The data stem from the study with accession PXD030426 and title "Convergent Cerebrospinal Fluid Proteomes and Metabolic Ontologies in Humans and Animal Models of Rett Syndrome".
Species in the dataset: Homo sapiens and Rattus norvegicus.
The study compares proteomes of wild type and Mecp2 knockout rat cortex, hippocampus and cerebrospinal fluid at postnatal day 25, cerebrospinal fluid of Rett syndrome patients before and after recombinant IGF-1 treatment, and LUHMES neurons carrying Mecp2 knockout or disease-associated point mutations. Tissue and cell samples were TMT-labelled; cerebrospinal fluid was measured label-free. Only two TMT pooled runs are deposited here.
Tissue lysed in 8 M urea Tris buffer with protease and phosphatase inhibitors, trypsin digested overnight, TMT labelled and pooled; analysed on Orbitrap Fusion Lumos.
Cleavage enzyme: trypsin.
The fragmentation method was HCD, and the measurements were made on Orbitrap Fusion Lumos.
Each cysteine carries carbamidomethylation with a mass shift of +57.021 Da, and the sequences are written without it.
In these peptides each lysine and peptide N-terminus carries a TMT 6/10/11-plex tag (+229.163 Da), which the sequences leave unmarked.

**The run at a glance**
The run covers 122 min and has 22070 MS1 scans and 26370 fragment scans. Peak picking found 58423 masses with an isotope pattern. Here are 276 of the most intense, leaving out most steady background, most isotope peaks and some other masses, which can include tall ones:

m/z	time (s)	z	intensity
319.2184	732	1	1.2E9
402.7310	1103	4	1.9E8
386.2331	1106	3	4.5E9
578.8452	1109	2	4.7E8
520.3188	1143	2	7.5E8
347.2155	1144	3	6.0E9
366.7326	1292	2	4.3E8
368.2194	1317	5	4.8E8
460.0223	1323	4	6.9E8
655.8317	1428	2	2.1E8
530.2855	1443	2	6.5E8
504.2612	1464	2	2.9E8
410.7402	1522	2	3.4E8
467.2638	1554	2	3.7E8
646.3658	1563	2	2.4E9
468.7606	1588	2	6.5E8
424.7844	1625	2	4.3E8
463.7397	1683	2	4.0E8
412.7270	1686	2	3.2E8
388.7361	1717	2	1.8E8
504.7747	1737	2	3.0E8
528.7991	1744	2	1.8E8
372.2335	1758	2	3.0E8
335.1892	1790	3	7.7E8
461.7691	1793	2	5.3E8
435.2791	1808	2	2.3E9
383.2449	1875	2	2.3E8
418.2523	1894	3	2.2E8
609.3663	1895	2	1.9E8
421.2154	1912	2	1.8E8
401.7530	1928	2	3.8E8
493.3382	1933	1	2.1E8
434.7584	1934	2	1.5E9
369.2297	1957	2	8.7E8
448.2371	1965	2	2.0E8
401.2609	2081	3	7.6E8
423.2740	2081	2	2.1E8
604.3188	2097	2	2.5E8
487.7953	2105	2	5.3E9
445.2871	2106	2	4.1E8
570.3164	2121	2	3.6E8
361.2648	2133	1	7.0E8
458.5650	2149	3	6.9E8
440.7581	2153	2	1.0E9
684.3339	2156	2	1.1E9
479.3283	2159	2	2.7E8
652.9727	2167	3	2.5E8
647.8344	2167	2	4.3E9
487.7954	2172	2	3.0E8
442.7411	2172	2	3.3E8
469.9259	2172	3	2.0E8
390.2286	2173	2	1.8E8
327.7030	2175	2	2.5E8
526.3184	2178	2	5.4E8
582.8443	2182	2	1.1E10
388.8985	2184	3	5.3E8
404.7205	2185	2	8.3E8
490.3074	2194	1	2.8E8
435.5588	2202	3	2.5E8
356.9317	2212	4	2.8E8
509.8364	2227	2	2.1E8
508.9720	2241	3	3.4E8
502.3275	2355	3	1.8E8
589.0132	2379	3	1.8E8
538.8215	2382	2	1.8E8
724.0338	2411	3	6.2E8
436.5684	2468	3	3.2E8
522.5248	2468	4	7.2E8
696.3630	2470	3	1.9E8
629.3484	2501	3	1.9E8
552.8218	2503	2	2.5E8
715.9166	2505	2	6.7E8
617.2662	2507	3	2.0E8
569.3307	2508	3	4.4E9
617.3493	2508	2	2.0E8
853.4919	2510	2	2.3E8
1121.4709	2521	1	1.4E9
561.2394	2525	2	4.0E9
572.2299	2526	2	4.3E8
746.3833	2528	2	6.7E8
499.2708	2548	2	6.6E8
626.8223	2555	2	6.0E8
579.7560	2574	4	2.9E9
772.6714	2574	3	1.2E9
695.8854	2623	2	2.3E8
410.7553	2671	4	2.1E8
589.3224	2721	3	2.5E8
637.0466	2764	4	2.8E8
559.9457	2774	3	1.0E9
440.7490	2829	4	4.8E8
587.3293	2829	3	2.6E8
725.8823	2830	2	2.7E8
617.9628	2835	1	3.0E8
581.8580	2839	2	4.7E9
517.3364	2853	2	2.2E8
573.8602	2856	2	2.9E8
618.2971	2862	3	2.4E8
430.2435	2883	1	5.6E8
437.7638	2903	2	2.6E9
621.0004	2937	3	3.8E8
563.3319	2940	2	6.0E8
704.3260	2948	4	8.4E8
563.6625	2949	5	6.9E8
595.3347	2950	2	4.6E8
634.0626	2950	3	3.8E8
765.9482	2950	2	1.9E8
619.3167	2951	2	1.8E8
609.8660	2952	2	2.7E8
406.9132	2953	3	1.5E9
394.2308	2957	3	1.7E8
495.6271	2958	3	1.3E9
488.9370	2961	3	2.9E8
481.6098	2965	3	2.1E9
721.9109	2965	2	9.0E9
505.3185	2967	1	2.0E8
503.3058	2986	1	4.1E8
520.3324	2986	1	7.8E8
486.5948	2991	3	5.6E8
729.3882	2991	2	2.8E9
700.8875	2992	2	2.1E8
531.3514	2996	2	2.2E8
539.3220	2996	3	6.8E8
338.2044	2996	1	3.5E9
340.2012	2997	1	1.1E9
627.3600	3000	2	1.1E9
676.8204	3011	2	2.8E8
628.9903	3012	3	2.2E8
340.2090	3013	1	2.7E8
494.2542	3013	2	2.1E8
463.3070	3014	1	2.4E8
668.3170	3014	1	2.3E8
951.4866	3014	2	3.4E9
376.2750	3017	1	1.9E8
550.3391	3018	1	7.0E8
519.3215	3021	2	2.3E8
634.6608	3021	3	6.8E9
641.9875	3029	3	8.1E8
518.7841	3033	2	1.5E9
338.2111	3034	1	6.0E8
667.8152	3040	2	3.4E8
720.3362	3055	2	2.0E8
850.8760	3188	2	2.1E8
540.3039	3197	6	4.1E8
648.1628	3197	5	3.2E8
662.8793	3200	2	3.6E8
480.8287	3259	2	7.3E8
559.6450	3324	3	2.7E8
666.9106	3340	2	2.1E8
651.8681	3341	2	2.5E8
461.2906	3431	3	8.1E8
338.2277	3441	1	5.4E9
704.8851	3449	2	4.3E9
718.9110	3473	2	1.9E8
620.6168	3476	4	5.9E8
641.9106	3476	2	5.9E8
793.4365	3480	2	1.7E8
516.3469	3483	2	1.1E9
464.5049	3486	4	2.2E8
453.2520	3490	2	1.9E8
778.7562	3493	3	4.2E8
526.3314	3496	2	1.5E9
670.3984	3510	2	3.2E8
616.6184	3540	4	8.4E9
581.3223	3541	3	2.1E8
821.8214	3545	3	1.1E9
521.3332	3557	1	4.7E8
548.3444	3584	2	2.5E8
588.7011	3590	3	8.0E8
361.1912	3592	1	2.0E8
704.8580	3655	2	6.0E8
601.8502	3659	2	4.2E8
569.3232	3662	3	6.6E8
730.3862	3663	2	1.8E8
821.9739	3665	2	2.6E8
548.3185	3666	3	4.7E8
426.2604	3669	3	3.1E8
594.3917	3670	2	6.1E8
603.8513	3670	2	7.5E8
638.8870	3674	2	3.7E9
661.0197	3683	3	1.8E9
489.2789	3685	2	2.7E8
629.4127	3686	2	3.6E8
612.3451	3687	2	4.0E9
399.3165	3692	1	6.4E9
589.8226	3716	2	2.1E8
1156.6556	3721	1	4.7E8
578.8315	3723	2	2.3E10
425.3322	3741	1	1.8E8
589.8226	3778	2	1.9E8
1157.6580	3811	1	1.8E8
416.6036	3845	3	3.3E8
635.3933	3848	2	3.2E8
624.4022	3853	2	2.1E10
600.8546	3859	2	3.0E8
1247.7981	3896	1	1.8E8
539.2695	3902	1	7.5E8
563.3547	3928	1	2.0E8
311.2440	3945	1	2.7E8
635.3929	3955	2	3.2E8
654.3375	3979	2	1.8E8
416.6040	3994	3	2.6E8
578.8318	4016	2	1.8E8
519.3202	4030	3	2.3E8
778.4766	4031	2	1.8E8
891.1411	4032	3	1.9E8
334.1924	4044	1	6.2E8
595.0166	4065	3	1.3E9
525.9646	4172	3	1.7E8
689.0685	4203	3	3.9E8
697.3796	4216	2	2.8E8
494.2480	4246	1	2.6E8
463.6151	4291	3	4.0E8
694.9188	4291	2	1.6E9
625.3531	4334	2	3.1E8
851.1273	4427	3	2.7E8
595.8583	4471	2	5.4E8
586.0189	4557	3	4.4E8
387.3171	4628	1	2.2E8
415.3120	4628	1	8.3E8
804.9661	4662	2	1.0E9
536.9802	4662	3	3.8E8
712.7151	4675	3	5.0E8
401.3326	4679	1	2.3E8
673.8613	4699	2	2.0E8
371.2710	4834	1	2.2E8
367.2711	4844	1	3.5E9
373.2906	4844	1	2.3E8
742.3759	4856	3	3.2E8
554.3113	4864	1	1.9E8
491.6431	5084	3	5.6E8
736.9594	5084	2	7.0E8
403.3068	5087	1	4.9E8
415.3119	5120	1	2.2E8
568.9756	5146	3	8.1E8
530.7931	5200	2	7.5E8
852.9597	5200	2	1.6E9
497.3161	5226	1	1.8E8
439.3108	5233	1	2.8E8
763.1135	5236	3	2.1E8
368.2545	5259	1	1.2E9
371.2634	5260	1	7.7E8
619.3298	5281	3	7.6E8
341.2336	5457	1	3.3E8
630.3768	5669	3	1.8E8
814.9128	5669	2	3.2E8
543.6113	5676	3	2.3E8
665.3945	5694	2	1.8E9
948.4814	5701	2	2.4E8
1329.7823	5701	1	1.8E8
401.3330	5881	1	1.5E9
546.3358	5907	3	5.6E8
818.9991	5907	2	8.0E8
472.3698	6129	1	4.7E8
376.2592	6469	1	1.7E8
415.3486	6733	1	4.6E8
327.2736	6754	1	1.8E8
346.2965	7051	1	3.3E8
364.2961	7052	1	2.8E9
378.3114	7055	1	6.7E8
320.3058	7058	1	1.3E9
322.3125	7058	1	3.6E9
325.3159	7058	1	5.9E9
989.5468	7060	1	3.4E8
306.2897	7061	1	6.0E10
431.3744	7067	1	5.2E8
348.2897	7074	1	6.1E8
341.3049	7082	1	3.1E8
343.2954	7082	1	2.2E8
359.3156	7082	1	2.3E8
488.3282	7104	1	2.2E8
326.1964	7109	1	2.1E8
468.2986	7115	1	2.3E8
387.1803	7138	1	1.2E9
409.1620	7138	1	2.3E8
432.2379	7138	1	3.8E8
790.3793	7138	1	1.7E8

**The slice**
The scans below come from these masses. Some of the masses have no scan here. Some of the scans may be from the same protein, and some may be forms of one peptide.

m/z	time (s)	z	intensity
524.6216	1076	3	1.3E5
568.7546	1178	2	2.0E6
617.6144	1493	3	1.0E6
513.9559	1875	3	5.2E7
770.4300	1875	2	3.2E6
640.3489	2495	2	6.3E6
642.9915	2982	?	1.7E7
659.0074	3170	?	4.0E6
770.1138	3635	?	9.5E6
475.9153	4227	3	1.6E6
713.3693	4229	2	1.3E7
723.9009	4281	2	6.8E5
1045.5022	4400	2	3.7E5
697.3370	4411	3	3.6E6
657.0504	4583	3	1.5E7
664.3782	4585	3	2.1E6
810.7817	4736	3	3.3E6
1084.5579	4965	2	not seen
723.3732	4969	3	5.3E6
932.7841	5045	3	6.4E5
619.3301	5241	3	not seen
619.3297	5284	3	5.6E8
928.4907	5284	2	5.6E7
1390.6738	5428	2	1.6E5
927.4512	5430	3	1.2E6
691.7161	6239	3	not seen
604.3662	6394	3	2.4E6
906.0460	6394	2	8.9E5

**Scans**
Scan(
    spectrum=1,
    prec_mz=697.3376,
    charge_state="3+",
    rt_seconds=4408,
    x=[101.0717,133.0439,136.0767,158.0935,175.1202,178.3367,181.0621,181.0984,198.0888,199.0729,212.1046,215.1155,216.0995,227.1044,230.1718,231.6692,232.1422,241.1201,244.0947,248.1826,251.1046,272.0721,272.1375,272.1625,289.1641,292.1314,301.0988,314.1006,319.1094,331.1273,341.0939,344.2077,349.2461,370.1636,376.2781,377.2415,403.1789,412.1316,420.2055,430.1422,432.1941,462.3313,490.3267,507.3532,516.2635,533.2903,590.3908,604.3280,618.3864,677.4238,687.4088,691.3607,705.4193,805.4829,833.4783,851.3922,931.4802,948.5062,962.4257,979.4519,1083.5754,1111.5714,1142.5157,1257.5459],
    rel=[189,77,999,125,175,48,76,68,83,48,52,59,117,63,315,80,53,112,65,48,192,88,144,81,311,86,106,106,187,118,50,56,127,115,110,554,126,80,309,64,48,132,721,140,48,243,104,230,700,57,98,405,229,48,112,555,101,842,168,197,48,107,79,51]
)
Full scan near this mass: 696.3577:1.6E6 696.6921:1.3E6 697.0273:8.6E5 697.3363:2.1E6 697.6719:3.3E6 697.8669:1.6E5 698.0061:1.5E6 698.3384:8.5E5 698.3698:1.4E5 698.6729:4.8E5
Top candidate: FIQSQDYQCSALMGGR
Certainty: 0.99
Fragment annotation:
imm(Y): 136.0767
b6: 948.5062
b2: 490.3267
b3: 618.3864
y8: 851.3922
b1: 377.2415
y7: 691.3607
cleaved tag: 230.1718
y3: 289.1641
y4: 420.2055
y5: 533.2903
y6: 604.3280
b4: 705.4193
y9: 979.4519
imm(Q): 101.0717
int. CSA: 319.1094
y1: 175.1202
y9-NH3: 962.4257
y3-NH3: 272.1375
a2: 462.3313
a1: 349.2461
y4-NH3: 403.1789
y1-NH3: 158.0935
int. SQD: 331.1273
int. QS: 216.0995
b5: 833.4783
b7: 1111.5714
int. CSA-H2O: 301.0988
a3: 590.3908
b6-NH3: 931.4802
b4-H2O: 687.4088
int. YQ: 292.1314
int. QS-H2O: 198.0888
int. SAL: 272.1625
y10: 1142.5157
imm(C(cam)): 133.0439
int. QD: 244.0947
y2-NH3: 215.1155
a4: 677.4238
y2: 232.1422
y11: 1257.5459
y5-NH3: 516.2635
a5: 805.4829
a7: 1083.5754
int. CSAL: 432.1941

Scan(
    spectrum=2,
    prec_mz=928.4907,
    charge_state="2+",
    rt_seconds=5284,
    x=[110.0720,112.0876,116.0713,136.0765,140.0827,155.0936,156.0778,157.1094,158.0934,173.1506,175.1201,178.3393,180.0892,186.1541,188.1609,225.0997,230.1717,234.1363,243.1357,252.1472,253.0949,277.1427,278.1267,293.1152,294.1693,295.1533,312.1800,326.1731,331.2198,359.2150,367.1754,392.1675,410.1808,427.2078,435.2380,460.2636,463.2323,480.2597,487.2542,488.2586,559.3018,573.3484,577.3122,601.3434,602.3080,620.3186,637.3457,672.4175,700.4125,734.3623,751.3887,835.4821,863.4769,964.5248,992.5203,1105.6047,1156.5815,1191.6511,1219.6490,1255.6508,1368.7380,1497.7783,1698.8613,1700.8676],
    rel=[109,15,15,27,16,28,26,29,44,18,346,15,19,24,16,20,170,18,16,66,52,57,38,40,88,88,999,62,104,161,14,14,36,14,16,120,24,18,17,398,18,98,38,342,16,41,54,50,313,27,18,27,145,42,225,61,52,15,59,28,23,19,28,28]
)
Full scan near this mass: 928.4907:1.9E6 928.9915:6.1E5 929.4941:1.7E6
Top candidate: EELVYELNPLDHR
Certainty: 0.99
Fragment annotation:
y2: 312.1800
b2: 488.2586
y1: 175.1201
b3: 601.3434
b4: 700.4125
b6: 992.5203
cleaved tag: 230.1717
b1: 359.2150
b5: 863.4769
a2: 460.2636
imm(H): 110.0720
a1: 331.2198
a3: 573.3484
y2-NH3: 295.1533
y2-H2O: 294.1693
int. PLD: 326.1731
b7: 1105.6047
b8: 1219.6490
y5: 637.3457
y9: 1156.5815
int. DH: 253.0949
a4: 672.4175
y1-NH3: 158.0934
a6: 964.5248
y5-NH3: 620.3186
int. YE: 293.1152
y3-NH3: 410.1808
y1-H2O: 157.1094
y10: 1255.6508
a5: 835.4821
imm(Y): 136.0765
y6-NH3: 734.3623
int. PLDH: 463.2323
y11: 1368.7380
int. DH-CO: 225.0997
y12: 1497.7783
y6: 751.3887
int. EL: 243.1357
a8: 1191.6511
imm(R-NH3): 112.0876
y3: 427.2078

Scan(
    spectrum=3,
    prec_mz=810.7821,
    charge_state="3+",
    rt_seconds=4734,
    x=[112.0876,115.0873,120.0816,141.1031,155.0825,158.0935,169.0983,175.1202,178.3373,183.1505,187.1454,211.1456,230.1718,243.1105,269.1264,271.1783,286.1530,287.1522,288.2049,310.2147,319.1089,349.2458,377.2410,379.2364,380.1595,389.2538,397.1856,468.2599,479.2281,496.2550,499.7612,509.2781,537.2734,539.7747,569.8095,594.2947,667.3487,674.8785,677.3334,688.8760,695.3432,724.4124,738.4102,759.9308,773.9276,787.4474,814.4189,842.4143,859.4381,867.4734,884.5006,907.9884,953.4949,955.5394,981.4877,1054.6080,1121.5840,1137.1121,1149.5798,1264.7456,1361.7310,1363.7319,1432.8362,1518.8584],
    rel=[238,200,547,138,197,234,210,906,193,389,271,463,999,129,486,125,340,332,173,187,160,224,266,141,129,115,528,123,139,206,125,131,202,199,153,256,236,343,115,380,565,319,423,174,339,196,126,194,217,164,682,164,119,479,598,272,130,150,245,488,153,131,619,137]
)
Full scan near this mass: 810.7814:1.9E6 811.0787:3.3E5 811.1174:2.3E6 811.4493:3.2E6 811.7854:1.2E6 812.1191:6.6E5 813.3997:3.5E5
Top candidate: FCGTFRPAPLVAPGNQVTLR
Certainty: 0.99
Fragment annotation:
cleaved tag: 230.1718
y1: 175.1202
y8: 884.5006
y14: 1432.8362
b6-NH3: 981.4877
b4: 695.3432
imm(F): 120.0816
int. PGNQ: 397.1856
y12: 1264.7456
int. PGN: 269.1264
y9: 955.5394
int. PL: 211.1456
b11(2+): 738.4102
int. PL-CO: 183.1505
b10(2+): 688.8760
b12(2+): 773.9276
y10: 1054.6080
b1: 377.2410
b3: 594.2947
b8-NH3: 1149.5798
imm(R-NH3): 112.0876
a4: 667.3487
y1-NH3: 158.0935
a1: 349.2458
int. PA: 169.0983
int. PGNQV: 496.2550
b2: 537.2734
b7-NH3(2+): 539.7747
int. PG: 155.0825
y7: 787.4474
b5: 842.4143
int. PLV: 310.2147
y2: 288.2049
y8-NH3: 867.4734
b15(2+): 907.9884
int. CGT: 319.1089
int. PAPL: 379.2364
int. PA-CO: 141.1031
a2: 509.2781
int. NQ: 243.1105
a5: 814.4189
b6(2+): 499.7612
y2-NH3: 271.1783
y3: 389.2538
b4-H2O: 677.3334

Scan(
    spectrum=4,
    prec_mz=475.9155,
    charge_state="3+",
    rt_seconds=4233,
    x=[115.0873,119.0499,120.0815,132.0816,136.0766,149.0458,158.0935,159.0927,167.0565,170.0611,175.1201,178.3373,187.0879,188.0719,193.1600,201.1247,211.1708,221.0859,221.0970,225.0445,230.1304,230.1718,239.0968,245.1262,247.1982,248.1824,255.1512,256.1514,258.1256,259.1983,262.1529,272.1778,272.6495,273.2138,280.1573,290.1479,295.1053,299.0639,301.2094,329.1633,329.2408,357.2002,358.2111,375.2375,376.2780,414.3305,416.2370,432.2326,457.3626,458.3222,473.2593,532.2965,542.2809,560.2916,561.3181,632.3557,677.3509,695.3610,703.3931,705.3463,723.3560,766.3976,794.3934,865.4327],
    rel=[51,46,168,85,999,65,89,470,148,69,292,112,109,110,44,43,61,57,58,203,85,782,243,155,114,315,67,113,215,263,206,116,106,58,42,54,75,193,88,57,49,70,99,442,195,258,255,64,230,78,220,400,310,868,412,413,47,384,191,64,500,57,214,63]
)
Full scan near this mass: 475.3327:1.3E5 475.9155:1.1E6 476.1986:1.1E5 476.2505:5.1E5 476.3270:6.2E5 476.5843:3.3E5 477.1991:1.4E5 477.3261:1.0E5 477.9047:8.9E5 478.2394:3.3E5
Top candidate: ADGSYAAWLSR
Certainty: 0.99
Fragment annotation:
imm(Y): 136.0766
b4: 560.2916
cleaved tag: 230.1718
b5: 723.3560
imm(W): 159.0927
y3: 375.2375
y5: 632.3557
y4: 561.3181
a4: 532.2965
a5: 695.3610
b4-H2O: 542.2809
y1: 175.1201
b2: 416.2370
b3: 473.2593
int. AW: 258.1256
b6: 794.3934
y2: 262.1529
y6: 703.3931
y2-NH3: 245.1262
y4-NH3(2+): 272.6495
y3-NH3: 358.2111
y1-NH3: 158.0935
b1: 301.2094
int. AW-CO: 230.1304
b5-H2O: 705.3463
b7: 865.4327
a1: 273.2138
int. AAW: 329.1633
a6: 766.3976
int. LS: 201.1247

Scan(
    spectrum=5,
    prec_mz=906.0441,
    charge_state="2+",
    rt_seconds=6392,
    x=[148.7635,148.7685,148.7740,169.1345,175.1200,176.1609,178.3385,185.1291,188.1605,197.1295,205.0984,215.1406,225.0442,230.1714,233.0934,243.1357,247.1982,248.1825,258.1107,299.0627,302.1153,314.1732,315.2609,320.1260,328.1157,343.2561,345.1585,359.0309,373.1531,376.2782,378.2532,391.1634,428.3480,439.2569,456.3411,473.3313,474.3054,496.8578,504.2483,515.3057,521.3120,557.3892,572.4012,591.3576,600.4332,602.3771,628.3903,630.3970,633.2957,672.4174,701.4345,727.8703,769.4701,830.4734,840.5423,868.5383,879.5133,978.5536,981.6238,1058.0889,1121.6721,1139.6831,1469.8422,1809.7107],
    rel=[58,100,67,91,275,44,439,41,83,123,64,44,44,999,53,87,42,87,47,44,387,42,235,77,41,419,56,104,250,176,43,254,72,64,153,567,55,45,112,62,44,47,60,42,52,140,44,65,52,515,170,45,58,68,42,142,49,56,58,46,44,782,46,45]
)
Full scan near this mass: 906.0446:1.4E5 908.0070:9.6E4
Top candidate: LLTDPVLEAGVSLVR
Certainty: 0.99
Fragment annotation:
cleaved tag: 230.1714
y11: 1139.6831
b4: 672.4174
b1: 343.2561
y1: 175.1200
a1: 315.2609
y7: 701.4345
b2: 456.3411
b6: 868.5383
a2: 428.3480
y8: 830.4734
y6: 630.3970
int. PVLE: 439.2569
b5: 769.4701
b7: 981.6238
y4: 474.3054
b3: 557.3892
int. EAG: 258.1107
y11-H2O: 1121.6721
a6: 840.5423
int. LEA: 314.1732

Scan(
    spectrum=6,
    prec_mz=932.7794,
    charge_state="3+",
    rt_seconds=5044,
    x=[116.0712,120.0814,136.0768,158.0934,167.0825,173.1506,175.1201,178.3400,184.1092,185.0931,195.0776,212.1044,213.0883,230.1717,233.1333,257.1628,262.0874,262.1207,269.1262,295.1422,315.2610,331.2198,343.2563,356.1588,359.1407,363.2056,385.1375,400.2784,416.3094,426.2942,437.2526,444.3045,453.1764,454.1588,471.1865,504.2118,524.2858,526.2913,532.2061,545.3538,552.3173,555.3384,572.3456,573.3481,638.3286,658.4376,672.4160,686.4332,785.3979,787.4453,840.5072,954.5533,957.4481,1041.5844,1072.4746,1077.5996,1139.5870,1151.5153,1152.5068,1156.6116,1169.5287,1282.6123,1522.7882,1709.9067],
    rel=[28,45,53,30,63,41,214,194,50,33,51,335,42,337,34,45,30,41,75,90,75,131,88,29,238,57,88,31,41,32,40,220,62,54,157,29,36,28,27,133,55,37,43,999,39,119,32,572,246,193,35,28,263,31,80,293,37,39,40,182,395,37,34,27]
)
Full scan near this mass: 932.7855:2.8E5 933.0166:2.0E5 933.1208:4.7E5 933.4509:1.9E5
Top candidate: TLEIPGNSDPNM[Oxidation]IPDGDFNSYVR
Certainty: 0.99
Fragment annotation:
b3: 573.3481
b4: 686.4332
y10: 1169.5287
cleaved tag: 230.1717
int. PN: 212.1044
y8: 957.4481
y6: 785.3979
int. PNM[Oxidation]: 359.1407
b2: 444.3045
y1: 175.1201
b9: 1156.6116
int. PGNSD: 471.1865
a3: 545.3538
b1: 331.2198
a4: 658.4376
int. PDGD: 385.1375
y9: 1072.4746
int. PGN: 269.1262
imm(Y): 136.0768
int. PN-CO: 184.1092
y2-NH3: 257.1628
imm(F): 120.0814
int. DP: 213.0883
a2: 416.3094
int. FN: 262.1207
y10-NH3: 1152.5068
y3: 437.2526
y5: 638.3286
y10-H2O: 1151.5153
y11: 1282.6123
b3-H2O: 555.3384
b9-NH3: 1139.5870
y4: 524.2858
b6: 840.5072
int. DP-CO: 185.0931
b2-H2O: 426.2942
b8: 1041.5844
int. NM[Oxidation]: 262.0874
y1-NH3: 158.0934
int. PGNS: 356.1588
b7: 954.5533
int. PDGDF: 532.2061
Further peaks fit a co-eluting peptide: LTVEDPVTVEYITR (2+), giving y4 552.3173, b4 672.4160, b5 787.4453, y9 1077.5996

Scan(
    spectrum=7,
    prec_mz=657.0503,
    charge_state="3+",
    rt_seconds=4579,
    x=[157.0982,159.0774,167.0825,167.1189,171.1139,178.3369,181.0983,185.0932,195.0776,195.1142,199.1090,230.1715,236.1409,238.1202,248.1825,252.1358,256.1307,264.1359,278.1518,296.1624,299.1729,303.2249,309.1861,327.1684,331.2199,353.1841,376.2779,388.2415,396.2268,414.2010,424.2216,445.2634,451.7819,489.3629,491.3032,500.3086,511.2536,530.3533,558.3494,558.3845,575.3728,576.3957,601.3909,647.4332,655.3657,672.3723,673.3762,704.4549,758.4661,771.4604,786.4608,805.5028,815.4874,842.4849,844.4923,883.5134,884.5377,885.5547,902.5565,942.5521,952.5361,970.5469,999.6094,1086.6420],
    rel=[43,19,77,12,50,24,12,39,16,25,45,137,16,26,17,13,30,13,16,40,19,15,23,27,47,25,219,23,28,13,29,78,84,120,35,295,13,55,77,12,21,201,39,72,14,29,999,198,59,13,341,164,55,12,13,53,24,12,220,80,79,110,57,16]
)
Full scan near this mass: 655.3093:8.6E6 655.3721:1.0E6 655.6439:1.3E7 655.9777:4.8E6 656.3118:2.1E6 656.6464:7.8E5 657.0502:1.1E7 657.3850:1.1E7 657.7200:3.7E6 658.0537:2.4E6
Top candidate: TGGLDLPSPPTGASLK
Certainty: 0.99
Fragment annotation:
b5: 673.3762
b6: 786.4608
y8(2+): 500.3086
y7: 902.5565
y1: 376.2779
y3: 576.3957
y5: 704.4549
y6: 805.5028
cleaved tag: 230.1715
y2: 489.3629
b8: 970.5469
y7(2+): 451.7819
a8: 942.5521
b8-H2O: 952.5361
b3: 445.2634
b4: 558.3494
int. PS-H2O: 167.0825
y4: 647.4332
a6: 758.4661
y8: 999.6094
a4: 530.3533
b7: 883.5134
int. GL: 171.1139
b1: 331.2199
int. PT: 199.1090
int. PS-CO: 157.0982
int. PPT: 296.1624
int. PS: 185.0932
y8-H2O(2+): 491.3032
int. PTG: 256.1307
int. PPTGA: 424.2216
int. PTGA: 327.1684
int. PTG-H2O: 238.1202
int. PP: 195.1142
int. PPTG: 353.1841
y7-H2O: 884.5377
b2: 388.2415
int. TG: 159.0774
int. PPT-H2O: 278.1518
y9: 1086.6420
a1: 303.2249
b5-H2O: 655.3657
int. PPTGAS: 511.2536
int. PTGAS: 414.2010
y3-H2O: 558.3845
int. PP-CO: 167.1189
int. PT-H2O: 181.0983

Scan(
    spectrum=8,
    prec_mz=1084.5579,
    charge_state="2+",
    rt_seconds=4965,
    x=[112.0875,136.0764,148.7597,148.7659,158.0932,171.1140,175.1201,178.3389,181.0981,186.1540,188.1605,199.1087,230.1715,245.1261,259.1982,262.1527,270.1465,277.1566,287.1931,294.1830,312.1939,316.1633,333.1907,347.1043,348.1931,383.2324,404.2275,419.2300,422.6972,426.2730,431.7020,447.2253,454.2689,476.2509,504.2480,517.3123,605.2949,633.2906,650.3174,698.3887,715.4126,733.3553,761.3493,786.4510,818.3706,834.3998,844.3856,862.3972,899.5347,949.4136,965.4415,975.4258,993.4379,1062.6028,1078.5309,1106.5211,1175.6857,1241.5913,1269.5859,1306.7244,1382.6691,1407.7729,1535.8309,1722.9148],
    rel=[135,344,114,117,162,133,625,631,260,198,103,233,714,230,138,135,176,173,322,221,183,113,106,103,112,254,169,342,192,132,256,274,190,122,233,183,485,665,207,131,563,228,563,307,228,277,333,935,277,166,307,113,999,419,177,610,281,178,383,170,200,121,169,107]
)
Top candidate: GCGEQTMIYLAPTLAASR
Certainty: 0.99
Fragment annotation:
b7: 993.4379
b6: 862.3972
cleaved tag: 230.1715
b4: 633.2906
y1: 175.1201
b8: 1106.5211
y7: 715.4126
b5: 761.3493
a4: 605.2949
y10: 1062.6028
b9: 1269.5859
imm(Y): 136.0764
a2: 419.2300
b6-H2O: 844.3856
b1: 287.1931
a7: 965.4415
y8: 786.4510
y11: 1175.6857
y9: 899.5347
a6: 834.3998
b2: 447.2253
int. PT-H2O: 181.0981
int. LAPT: 383.2324
int. PT: 199.1087
b3: 504.2480
y2-NH3: 245.1261
a5: 733.3553
int. PTL-H2O: 294.1830
b10: 1382.6691
int. PTLAA: 454.2689
int. PTL: 312.1939
y5: 517.3123
a9: 1241.5913
a8: 1078.5309
int. APT: 270.1465
int. IY: 277.1566
y12: 1306.7244
y14: 1535.8309
y4: 404.2275
y1-NH3: 158.0932
a1: 259.1982
y2: 262.1527
imm(R-NH3): 112.0875
int. PT-CO: 171.1140
y7-NH3: 698.3887
a3: 476.2509
y13: 1407.7729
b7-H2O: 975.4258
y3-NH3: 316.1633
int. YLA: 348.1931
y3: 333.1907
int. CGE: 347.1043

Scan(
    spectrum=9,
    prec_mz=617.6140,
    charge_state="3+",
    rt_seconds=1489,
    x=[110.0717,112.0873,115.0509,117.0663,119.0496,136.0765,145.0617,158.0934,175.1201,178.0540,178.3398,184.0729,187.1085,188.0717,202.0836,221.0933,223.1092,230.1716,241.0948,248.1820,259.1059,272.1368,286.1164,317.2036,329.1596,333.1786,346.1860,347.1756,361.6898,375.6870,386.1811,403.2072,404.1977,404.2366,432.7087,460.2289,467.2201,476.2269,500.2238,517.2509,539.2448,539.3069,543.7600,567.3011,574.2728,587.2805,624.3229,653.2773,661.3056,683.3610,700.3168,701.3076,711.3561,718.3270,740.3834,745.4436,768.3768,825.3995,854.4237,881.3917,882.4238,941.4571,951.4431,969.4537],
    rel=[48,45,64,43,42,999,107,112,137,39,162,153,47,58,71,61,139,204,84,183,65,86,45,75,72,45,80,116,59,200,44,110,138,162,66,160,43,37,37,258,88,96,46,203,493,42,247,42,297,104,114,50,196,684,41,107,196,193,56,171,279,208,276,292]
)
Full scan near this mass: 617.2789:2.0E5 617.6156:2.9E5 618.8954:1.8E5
Top candidate: no peptide assigned

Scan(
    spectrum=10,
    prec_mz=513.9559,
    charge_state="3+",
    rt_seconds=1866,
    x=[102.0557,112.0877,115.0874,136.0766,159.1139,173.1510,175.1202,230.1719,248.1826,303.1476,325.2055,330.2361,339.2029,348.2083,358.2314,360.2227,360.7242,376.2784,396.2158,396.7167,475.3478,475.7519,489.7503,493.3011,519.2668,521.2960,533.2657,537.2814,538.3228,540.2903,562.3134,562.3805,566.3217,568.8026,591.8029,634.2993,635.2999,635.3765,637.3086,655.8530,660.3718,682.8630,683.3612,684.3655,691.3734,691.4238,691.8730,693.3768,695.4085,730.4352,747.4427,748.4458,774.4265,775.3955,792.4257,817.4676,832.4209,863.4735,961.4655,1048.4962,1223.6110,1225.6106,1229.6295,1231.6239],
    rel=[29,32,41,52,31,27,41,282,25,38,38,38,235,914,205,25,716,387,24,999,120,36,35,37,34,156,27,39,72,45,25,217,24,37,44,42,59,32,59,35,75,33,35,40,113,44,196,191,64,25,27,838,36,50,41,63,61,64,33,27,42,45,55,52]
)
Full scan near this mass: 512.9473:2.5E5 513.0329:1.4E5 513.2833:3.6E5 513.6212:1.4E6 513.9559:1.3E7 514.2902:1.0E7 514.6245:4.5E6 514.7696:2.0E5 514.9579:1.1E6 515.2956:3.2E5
Top candidate: QYRN[Deamidated]GESVK
Certainty: 0.99
Fragment annotation:
b4(2+): 396.7167
y5: 748.4458
y1: 376.2784
cleaved tag: 230.1719
b3(2+): 339.2029
y3: 562.3805
b1: 358.2314
b2: 521.2960
y2: 475.3478
b3-NH3: 660.3718
y6: 863.4735
b5-NH3: 832.4209
imm(Y): 136.0766
b4-NH3: 775.3955
y4: 691.4238
b4: 792.4257
a1: 330.2361
a2: 493.3011
b6(2+): 489.7503
b6-NH3: 961.4655
imm(R-NH3): 112.0877
imm(E): 102.0557
b7(2+): 533.2657
b7-NH3: 1048.4962
y5-H2O: 730.4352

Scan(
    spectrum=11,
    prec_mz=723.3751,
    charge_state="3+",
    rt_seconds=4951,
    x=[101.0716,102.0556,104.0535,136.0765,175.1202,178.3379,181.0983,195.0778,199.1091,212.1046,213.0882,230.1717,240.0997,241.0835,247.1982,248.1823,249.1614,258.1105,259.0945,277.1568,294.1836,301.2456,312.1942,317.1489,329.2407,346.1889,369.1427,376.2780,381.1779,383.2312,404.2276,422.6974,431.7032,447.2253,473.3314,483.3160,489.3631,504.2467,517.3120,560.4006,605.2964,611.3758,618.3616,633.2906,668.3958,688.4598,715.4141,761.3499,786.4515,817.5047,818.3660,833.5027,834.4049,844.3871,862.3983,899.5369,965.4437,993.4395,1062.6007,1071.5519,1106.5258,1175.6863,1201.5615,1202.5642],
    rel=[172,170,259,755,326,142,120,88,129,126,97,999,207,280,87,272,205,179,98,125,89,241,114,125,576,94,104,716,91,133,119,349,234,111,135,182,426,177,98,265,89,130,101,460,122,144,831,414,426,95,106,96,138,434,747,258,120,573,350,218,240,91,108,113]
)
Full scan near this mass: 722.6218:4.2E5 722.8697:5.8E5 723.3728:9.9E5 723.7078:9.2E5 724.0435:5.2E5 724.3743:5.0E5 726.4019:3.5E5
The same neutral mass as scan 8, in a different charge state and at about the same time. The peaks in common include scan 8's y1, y4, y5, y7, y8, y9, y10 and y11.
Top candidate: GCGEQTMIYLAPTLAASR
Certainty: 0.99
Fragment annotation:
cleaved tag: 230.1717
y7: 715.4141
imm(Y): 136.0765
b6: 862.3983
b7: 993.4395
b4: 633.2906
b6-H2O: 844.3871
y8: 786.4515
b5: 761.3499
y10: 1062.6007
y1: 175.1202
imm(M): 104.0535
y9: 899.5369
b8: 1106.5258
int. EQ-H2O: 240.0997
int. IY-CO: 249.1614
int. EQ: 258.1105
b3: 504.2467
imm(Q): 101.0716
imm(E): 102.0556
a6: 834.4049
int. LAPT: 383.2312
int. PT: 199.1091
int. IY: 277.1568
a7: 965.4437
int. PT-H2O: 181.0983
y4: 404.2276
int. PTL: 312.1942
b2: 447.2253
y6: 618.3616
y5: 517.3120
y11: 1175.6863
a4: 605.2964
int. PTL-H2O: 294.1836

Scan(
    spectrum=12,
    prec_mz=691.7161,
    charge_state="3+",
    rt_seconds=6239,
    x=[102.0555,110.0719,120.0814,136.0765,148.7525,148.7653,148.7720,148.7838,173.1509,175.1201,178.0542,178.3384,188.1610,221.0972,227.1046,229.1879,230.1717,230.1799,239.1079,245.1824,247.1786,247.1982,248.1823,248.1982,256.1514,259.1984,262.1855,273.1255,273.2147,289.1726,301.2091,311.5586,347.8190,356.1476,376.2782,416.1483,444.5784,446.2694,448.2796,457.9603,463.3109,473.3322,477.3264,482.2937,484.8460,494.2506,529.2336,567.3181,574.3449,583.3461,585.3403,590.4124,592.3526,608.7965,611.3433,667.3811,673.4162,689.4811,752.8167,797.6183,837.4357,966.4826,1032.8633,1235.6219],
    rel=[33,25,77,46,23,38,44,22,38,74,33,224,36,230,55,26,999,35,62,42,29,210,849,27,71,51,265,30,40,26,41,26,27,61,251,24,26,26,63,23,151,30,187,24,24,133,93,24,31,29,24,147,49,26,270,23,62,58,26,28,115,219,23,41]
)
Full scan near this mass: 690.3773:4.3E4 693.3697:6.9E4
Top candidate: AFYPEEISSMVLTK
Certainty: 0.99
Fragment annotation:
cleaved tag: 230.1717
b3: 611.3433
y1: 376.2782
b6: 966.4826
y2: 477.3264
y3: 590.4124
b5: 837.4357
imm(F): 120.0814
b2: 448.2796
int. PEE: 356.1476
y4: 689.4811
imm(Y): 136.0765
b1: 301.2091
b9-H2O: 1235.6219
a1: 273.2147
imm(E): 102.0555
a3: 583.3461

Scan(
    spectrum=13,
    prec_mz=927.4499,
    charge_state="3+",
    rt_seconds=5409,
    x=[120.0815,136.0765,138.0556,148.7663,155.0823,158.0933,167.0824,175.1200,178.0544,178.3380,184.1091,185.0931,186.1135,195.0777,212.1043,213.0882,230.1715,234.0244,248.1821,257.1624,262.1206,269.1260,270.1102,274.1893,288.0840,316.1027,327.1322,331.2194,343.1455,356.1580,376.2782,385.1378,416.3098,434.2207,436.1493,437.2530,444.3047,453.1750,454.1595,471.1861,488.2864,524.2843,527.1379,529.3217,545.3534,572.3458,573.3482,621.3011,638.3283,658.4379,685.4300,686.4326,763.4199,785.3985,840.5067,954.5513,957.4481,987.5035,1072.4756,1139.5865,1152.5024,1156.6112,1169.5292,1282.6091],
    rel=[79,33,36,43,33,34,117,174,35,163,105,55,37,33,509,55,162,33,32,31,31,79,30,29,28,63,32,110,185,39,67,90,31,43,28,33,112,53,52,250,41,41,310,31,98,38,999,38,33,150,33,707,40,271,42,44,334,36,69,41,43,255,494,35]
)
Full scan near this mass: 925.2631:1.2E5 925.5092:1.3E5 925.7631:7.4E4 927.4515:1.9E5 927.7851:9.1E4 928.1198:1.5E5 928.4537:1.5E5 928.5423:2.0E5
Relative to scan 6, this peptide measures about 15.99 Da lighter. Recurring here: that scan's y3, y4, y5, y6, y8, y9, y10 and y11.
Top candidate: TLEIPGNSDPNMIPDGDFNSYVR
Certainty: 0.99
Fragment annotation:
b3: 573.3482
b4: 686.4326
int. PN: 212.1043
y10: 1169.5292
y8: 957.4481
y6: 785.3985
b9: 1156.6112
int. PGNSD: 471.1861
int. PNM: 343.1455
y1: 175.1200
cleaved tag: 230.1715
a4: 658.4379
b2: 444.3047
b1: 331.2194
int. PN-CO: 184.1091
a3: 545.3534
int. PDGD: 385.1378
imm(F): 120.0815
int. PGN: 269.1260
y9: 1072.4756
int. DP-CO: 185.0931
int. DP: 213.0882
b7: 954.5513
y10-NH3: 1152.5024
b6: 840.5067
y4: 524.2843
b9-NH3: 1139.5865
int. PGNS: 356.1580
y5-NH3: 621.3011
y11: 1282.6091
y1-NH3: 158.0933
int. PG: 155.0823
y5: 638.3283
y3: 437.2530
imm(Y): 136.0765
int. DPN: 327.1322
y2-NH3: 257.1624
a2: 416.3098
int. FN: 262.1206
int. PDG: 270.1102
y2: 274.1893
int. DGD: 288.0840

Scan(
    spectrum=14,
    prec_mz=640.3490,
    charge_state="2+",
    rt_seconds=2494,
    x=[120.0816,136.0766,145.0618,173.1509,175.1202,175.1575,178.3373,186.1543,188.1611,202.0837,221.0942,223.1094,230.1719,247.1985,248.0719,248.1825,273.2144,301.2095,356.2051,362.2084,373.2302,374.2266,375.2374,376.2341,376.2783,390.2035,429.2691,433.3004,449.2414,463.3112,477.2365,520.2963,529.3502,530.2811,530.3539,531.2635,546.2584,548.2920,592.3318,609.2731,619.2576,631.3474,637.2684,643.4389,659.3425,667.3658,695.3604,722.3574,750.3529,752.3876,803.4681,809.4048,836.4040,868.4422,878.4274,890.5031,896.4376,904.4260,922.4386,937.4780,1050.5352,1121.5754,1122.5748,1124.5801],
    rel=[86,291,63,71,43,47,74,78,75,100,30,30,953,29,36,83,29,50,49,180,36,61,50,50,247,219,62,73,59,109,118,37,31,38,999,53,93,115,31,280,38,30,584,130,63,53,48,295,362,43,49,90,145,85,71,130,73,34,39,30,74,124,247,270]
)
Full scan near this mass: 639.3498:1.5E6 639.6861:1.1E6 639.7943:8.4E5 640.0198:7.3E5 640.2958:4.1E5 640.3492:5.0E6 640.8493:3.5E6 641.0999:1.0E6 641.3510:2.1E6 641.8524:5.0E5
Top candidate: CSCLPGK
Certainty: 0.99
Fragment annotation:
y3: 530.3539
cleaved tag: 230.1719
b3: 637.2684
b4: 750.3529
a4: 722.3574
a3: 609.2731
y1: 376.2783
b1: 390.2035
a1: 362.2084
y4: 643.4389
y6: 890.5031
b2: 477.2365
y2: 433.3004
a2: 449.2414
y5: 803.4681
b3-H2O: 619.2576
int. SC: 248.0719
b6: 904.4260
precursor-H2O(2+): 631.3474

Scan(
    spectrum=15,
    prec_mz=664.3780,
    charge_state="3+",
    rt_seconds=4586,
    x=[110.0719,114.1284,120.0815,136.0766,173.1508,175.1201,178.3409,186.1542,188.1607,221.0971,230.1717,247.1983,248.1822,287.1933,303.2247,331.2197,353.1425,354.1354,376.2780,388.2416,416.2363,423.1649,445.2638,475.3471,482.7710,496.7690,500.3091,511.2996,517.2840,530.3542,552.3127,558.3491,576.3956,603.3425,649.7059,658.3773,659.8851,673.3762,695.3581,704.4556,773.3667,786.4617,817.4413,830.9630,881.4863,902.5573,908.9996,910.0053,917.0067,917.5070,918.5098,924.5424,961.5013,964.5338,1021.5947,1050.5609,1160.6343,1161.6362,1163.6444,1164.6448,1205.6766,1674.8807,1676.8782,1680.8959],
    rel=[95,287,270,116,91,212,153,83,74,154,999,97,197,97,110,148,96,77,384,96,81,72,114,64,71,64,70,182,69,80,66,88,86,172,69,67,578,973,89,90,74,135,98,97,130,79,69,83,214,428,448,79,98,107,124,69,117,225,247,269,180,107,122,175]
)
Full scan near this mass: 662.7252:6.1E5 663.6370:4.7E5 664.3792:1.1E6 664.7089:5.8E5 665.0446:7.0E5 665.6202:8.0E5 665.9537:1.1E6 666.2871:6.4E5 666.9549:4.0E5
Top candidate: no reliable match

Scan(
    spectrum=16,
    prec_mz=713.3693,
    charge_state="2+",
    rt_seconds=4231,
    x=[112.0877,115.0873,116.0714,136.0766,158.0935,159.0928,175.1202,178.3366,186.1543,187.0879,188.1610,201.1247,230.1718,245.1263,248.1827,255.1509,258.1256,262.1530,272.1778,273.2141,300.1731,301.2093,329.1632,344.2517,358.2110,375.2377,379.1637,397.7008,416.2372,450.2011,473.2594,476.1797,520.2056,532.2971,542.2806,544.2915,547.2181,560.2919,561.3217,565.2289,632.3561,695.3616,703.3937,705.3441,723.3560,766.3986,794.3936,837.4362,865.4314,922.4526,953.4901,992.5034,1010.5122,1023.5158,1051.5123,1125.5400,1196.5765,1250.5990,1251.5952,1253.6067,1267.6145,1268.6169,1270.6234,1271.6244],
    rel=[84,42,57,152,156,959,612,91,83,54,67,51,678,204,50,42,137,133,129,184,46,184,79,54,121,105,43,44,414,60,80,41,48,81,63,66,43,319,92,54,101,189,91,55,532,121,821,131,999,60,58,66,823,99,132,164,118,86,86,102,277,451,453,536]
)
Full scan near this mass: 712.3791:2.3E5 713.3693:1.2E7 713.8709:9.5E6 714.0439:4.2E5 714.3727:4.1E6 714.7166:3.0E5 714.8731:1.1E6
Same neutral mass as scan 4, in a different charge state and at about the same time. Shared peaks include that scan's b6, b7, y1, y2, y3, y4, y5 and y6.
Top candidate: ADGSYAAWLSR
Certainty: 0.99
Fragment annotation:
b7: 865.4314
imm(W): 159.0928
y9: 1010.5122
b6: 794.3936
cleaved tag: 230.1718
y1: 175.1202
b5: 723.3560
b2: 416.2372
b4: 560.2919
y2-NH3: 245.1263
a5: 695.3616
b1: 301.2093
a1: 273.2141
y10: 1125.5400
y1-NH3: 158.0935
imm(Y): 136.0766
int. AW: 258.1256
y2: 262.1530
b8: 1051.5123
a7: 837.4362
int. WL-CO: 272.1778
y3-NH3: 358.2110
a6: 766.3986
y3: 375.2377
y5: 632.3561
a8: 1023.5158
y4: 561.3217
y6: 703.3937
imm(R-NH3): 112.0877
a4: 532.2971
b3: 473.2594
int. AAW: 329.1632
y9-H2O: 992.5034
y4-NH3: 544.2915
b4-H2O: 542.2806
y8: 953.4901
b5-H2O: 705.3441
int. LS: 201.1247
int. WL: 300.1731
int. GSYA: 379.1637

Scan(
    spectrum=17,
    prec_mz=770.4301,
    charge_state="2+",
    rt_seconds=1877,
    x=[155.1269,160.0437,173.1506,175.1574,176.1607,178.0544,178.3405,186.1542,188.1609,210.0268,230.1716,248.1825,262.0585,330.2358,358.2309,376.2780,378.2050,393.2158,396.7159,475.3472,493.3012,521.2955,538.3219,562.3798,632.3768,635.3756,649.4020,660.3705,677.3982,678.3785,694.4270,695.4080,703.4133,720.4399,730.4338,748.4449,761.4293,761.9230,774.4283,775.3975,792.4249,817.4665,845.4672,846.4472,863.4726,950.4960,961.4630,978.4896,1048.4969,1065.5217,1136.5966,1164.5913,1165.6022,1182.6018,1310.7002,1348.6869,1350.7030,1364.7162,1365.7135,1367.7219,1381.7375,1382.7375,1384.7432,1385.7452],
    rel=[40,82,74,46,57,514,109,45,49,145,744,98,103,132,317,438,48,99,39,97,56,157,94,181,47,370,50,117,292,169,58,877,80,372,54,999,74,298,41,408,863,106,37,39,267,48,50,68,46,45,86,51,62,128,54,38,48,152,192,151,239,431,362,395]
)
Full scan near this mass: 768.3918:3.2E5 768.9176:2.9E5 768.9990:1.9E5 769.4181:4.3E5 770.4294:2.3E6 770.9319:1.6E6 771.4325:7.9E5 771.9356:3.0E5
The same neutral mass as scan 10, at another charge and at about the same time. The peaks in common include that scan's b2, b4, b4(2+), y1, y2, y3, y5 and y6.
Top candidate: QYRN[Deamidated]GESVK
Certainty: 0.99
Fragment annotation:
y5: 748.4449
b4: 792.4249
cleaved tag: 230.1716
y1: 376.2780
b4-NH3: 775.3975
b1: 358.2309
precursor-NH3(2+): 761.9230
b3: 677.3982
y6: 863.4726
y3: 562.3798
b2: 521.2955
a1: 330.2358
b3-NH3: 660.3705
y2: 475.3472
a8: 1136.5966
precursor-H2O(2+): 761.4293
b6: 978.4896
y8-NH3: 1165.6022
a2: 493.3012
y5-H2O: 730.4338
b8: 1164.5913
b6-NH3: 961.4630
a3: 649.4020
a6: 950.4960
b7-NH3: 1048.4969
b7: 1065.5217
b4(2+): 396.7159
y6-NH3: 846.4472
y6-H2O: 845.4672

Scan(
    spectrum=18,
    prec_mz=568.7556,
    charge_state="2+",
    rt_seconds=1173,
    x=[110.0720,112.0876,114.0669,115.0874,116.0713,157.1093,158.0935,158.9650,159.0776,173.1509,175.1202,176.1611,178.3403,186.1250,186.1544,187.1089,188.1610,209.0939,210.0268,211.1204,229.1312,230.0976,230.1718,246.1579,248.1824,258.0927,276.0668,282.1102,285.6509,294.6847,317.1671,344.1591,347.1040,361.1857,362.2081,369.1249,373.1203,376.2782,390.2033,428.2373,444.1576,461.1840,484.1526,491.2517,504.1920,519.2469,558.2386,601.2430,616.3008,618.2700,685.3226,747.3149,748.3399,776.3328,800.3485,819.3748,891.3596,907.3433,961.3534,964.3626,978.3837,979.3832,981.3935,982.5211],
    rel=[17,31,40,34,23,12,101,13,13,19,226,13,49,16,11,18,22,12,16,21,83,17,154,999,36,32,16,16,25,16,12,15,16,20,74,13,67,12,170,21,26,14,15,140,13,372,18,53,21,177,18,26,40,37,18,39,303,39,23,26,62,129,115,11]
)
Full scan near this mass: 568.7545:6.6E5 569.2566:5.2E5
Top candidate: CEPCDAR
Certainty: 0.99
Fragment annotation:
y2: 246.1579
b2: 519.2469
b5: 891.3596
y1: 175.1202
y5: 618.2700
b1: 390.2033
cleaved tag: 230.1718
a2: 491.2517
y1-NH3: 158.0935
y2-NH3: 229.1312
a1: 362.2081
int. PCD: 373.1203
y5-NH3: 601.2430
a4: 748.3399
b4: 776.3328
int. PC: 258.0927
imm(R-NH3): 112.0876
y6: 747.3149
int. PCDA: 444.1576
b3: 616.3008
y3: 361.1857
int. PC-CO: 230.0976
int. CDA: 347.1040
int. CD: 276.0668
y3-NH3: 344.1591
y4-NH3: 504.1920
y1-H2O: 157.1093

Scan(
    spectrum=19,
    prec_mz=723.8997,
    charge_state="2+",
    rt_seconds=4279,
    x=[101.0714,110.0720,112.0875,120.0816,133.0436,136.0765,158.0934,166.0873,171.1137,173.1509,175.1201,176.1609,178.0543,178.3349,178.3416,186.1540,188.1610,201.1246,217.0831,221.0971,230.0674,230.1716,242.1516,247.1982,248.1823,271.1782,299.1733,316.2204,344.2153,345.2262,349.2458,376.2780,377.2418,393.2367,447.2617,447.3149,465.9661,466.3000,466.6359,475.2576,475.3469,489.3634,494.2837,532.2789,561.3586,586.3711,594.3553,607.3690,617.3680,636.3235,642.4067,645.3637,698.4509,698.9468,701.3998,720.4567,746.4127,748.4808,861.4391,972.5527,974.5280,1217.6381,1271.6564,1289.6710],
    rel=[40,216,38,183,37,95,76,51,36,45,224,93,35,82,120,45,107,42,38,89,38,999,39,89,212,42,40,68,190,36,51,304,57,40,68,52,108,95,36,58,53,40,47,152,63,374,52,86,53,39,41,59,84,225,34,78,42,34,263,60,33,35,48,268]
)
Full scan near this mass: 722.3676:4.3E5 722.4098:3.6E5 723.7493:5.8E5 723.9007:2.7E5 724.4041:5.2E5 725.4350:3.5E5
Top candidate: NMGITDLQGLR
Certainty: 0.99
Fragment annotation:
cleaved tag: 230.1716
y5: 586.3711
b6: 861.4391
y1: 175.1201
b1: 344.2153
b3: 532.2789
y1-NH3: 158.0934
a2: 447.2617
a1: 316.2204
y9: 972.5527
b4: 645.3637
b2: 475.2576
a4: 617.3680
b5: 746.4127
y2-NH3: 271.1782
imm(Q): 101.0714
int. LQG: 299.1733
imm(R-NH3): 112.0875
y3: 345.2262
y6: 701.3998
b7: 974.5280

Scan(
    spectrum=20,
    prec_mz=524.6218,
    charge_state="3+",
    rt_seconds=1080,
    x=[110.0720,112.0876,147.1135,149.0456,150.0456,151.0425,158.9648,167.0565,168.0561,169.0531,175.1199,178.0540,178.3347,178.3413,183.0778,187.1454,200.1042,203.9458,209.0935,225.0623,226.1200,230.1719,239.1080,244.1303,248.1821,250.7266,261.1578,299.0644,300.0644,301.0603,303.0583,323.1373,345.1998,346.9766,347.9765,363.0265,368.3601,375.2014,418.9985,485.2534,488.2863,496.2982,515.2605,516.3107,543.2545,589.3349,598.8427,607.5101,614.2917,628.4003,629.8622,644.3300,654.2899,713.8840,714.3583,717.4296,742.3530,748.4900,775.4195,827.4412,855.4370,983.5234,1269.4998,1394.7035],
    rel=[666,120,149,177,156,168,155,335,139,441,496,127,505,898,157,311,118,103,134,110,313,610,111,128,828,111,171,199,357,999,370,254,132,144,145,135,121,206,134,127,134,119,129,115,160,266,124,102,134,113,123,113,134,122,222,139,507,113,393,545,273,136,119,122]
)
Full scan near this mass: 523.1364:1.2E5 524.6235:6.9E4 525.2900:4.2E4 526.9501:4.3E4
Top candidate: no reliable match

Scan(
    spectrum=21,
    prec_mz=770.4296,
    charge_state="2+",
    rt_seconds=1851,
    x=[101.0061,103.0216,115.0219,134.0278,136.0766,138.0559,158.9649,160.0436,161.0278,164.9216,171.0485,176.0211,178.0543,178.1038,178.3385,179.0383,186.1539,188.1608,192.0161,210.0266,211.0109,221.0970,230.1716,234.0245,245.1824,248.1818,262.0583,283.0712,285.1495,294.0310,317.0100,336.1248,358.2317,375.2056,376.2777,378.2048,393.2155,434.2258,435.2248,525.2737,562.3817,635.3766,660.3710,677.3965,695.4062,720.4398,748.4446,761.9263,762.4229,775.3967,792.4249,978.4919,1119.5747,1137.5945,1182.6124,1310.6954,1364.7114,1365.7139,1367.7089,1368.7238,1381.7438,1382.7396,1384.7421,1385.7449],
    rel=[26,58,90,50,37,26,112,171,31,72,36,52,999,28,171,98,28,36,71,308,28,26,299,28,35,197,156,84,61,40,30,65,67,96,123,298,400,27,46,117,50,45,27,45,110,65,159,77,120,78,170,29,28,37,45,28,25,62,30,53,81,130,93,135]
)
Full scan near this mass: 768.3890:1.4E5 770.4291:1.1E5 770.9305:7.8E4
Same precursor as scan 17 and at about the same time. Recurring here: scan 17's b1, b3, b4, b6, y1, y3 and y5.
Top candidate: QYRN[Deamidated]GESVK
Certainty: 0.65
Close rivals: something unlisted (0.35)
Fragment annotation:
cleaved tag: 230.1716
b4: 792.4249
y5: 748.4446
y1: 376.2777
precursor-NH3(2+)+i: 762.4229
b4-NH3: 775.3967
precursor-NH3(2+): 761.9263
b1: 358.2317
y3: 562.3817
b3: 677.3965
imm(Y): 136.0766
b6: 978.4919
b3-NH3: 660.3710

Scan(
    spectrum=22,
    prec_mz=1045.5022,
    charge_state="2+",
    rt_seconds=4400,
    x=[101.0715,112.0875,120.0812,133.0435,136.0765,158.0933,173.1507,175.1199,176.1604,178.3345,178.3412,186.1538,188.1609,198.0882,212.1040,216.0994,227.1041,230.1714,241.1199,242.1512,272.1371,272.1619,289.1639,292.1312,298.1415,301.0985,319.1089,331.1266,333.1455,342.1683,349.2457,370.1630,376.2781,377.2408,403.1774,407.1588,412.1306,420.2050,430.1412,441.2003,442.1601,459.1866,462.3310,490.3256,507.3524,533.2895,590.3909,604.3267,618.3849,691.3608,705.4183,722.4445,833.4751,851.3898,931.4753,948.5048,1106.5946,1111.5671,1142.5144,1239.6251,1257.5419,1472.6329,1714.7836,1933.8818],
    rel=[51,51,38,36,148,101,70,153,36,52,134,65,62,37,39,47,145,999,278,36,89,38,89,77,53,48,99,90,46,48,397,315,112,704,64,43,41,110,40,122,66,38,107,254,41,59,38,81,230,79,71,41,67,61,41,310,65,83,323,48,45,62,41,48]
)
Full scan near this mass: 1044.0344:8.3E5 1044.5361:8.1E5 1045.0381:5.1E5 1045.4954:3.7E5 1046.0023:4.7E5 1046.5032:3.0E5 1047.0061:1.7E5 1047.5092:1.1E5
Same neutral mass as scan 1, at another charge and at about the same time. Recurring here: that scan's y3, y4, y5, y6, y7, y8, y10 and y11.
Top candidate: FIQSQDYQCSALMGGR
Certainty: 0.99
Fragment annotation:
cleaved tag: 230.1714
b1: 377.2408
a1: 349.2457
y10: 1142.5144
b6: 948.5048
b2: 490.3256
b3: 618.3849
y1: 175.1199
imm(Y): 136.0765
y4: 420.2050
a2: 462.3310
y1-NH3: 158.0933
int. CSA: 319.1089
int. SQD: 331.1266
y3-NH3: 272.1371
y3: 289.1639
b7: 1111.5671
y6: 604.3267
y7: 691.3608
int. YQ: 292.1312
b4: 705.4183
b5: 833.4751
y4-NH3: 403.1774
y13: 1472.6329
y8: 851.3898
y5: 533.2895
imm(R-NH3): 112.0875
imm(Q): 101.0715
b8: 1239.6251
int. CSA-H2O: 301.0985
int. QS: 216.0994
y11: 1257.5419
int. QDY: 407.1588
b6-NH3: 931.4753
int. SAL: 272.1619
imm(F): 120.0812
a3: 590.3909
int. QSQD: 459.1866
int. QS-H2O: 198.0882
int. IQ: 242.1512
imm(C(cam)): 133.0435

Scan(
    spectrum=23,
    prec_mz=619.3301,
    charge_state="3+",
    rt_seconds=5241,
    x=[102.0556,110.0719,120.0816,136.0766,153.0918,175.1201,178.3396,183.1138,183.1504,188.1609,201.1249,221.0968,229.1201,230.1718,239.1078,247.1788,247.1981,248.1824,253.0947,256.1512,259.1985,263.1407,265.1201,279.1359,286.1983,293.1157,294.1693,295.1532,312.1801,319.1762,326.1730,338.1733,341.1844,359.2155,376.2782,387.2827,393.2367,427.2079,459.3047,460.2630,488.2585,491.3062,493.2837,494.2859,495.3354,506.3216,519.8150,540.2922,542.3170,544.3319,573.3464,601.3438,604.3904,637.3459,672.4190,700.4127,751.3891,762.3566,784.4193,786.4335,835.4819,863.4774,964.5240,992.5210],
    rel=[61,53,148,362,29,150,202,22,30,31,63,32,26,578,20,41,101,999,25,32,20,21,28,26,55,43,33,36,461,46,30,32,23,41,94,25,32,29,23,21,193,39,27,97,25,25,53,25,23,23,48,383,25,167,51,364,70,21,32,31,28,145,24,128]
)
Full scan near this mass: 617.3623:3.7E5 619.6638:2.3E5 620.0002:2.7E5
The same neutral mass as scan 2, at another charge. The peaks in common include scan 2's b4, b5, b6, y1, y2, y3, y5 and y6.
Top candidate: EELVYELNPLDHR
Certainty: 0.99
Fragment annotation:
cleaved tag: 230.1718
y2: 312.1801
b3: 601.3438
b4: 700.4127
imm(Y): 136.0766
b2: 488.2585
y5: 637.3459
y1: 175.1201
b5: 863.4774
b6: 992.5210
y6: 751.3891
int. LD-CO: 201.1249
imm(E): 102.0556
imm(H): 110.0719
a4: 672.4190
a3: 573.3464
y5(2+): 319.1762
int. YE: 293.1157
b1: 359.2155
y2-NH3: 295.1532
y2-H2O: 294.1693
int. PLD: 326.1730
y3: 427.2079
int. YE-CO: 265.1201
a5: 835.4819
int. LD: 229.1201
y4: 540.2922
int. DH: 253.0947
a6: 964.5240
int. VY: 263.1407
a2: 460.2630

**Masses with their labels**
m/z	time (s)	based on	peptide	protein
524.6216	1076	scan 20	no label	-
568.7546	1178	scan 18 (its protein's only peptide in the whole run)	CEPCDAR	IGFBP3 (rests on one peptide)
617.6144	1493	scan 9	no label	-
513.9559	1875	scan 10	QYRN[Deamidated]GESVK	C4A (or a close relative)
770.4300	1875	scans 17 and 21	QYRN[Deamidated]GESVK	C4A (or a close relative)
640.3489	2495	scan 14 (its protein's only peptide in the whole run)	CSCLPGK	TAFA1 (rests on one peptide)
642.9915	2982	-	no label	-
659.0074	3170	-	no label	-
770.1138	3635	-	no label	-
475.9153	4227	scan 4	ADGSYAAWLSR	C4A (or a close relative)
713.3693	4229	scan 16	ADGSYAAWLSR	C4A (or a close relative)
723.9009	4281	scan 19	NMGITDLQGLR	C4A (or a close relative)
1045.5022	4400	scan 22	FIQSQDYQCSALMGGR	CSF1R
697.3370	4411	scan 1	FIQSQDYQCSALMGGR	CSF1R
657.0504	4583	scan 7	TGGLDLPSPPTGASLK	PCOLCE
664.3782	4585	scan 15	no label	-
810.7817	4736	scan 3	FCGTFRPAPLVAPGNQVTLR	PCOLCE
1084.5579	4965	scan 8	GCGEQTMIYLAPTLAASR	C4A (or a close relative)
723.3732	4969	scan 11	GCGEQTMIYLAPTLAASR	C4A (or a close relative)
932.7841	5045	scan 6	TLEIPGNSDPNM[Oxidation]IPDGDFNSYVR	C4A (or a close relative)
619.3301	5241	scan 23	EELVYELNPLDHR	C4A (or a close relative)
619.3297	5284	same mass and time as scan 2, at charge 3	EELVYELNPLDHR	C4A (or a close relative)
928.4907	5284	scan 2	EELVYELNPLDHR	C4A (or a close relative)
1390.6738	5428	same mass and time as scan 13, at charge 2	TLEIPGNSDPNMIPDGDFNSYVR	C4A (or a close relative)
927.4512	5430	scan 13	TLEIPGNSDPNMIPDGDFNSYVR	C4A (or a close relative)
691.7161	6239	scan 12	AFYPEEISSMVLTK	HSPA1A (or a close relative)
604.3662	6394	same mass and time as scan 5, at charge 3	LLTDPVLEAGVSLVR	CSF1R
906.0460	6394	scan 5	LLTDPVLEAGVSLVR	CSF1R

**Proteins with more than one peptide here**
- Scans 1, 5 and 22: 2 peptides of Macrophage colony-stimulating factor 1 receptor (CSF1R, P07333, Homo sapiens). These scans cover residues 128-142 and 169-184 of its 972 residues.
- Scans 2, 4, 6, 8, 10, 11, 13, 16, 17, 19 and 23: 6 peptides of Complement C4-A (C4A, P0C0L4, Homo sapiens). These scans cover residues 327-337, 580-588, 942-954, 957-979, 1009-1026 and 1062-1072 of its 1744 residues. Each could also come from a close relative. Scan 21 may belong here too.
- Scans 3 and 7: 2 peptides of Procollagen C-endopeptidase enhancer 1 (PCOLCE, Q15113, Homo sapiens). These scans cover residues 111-130 and 366-381 of its 449 residues.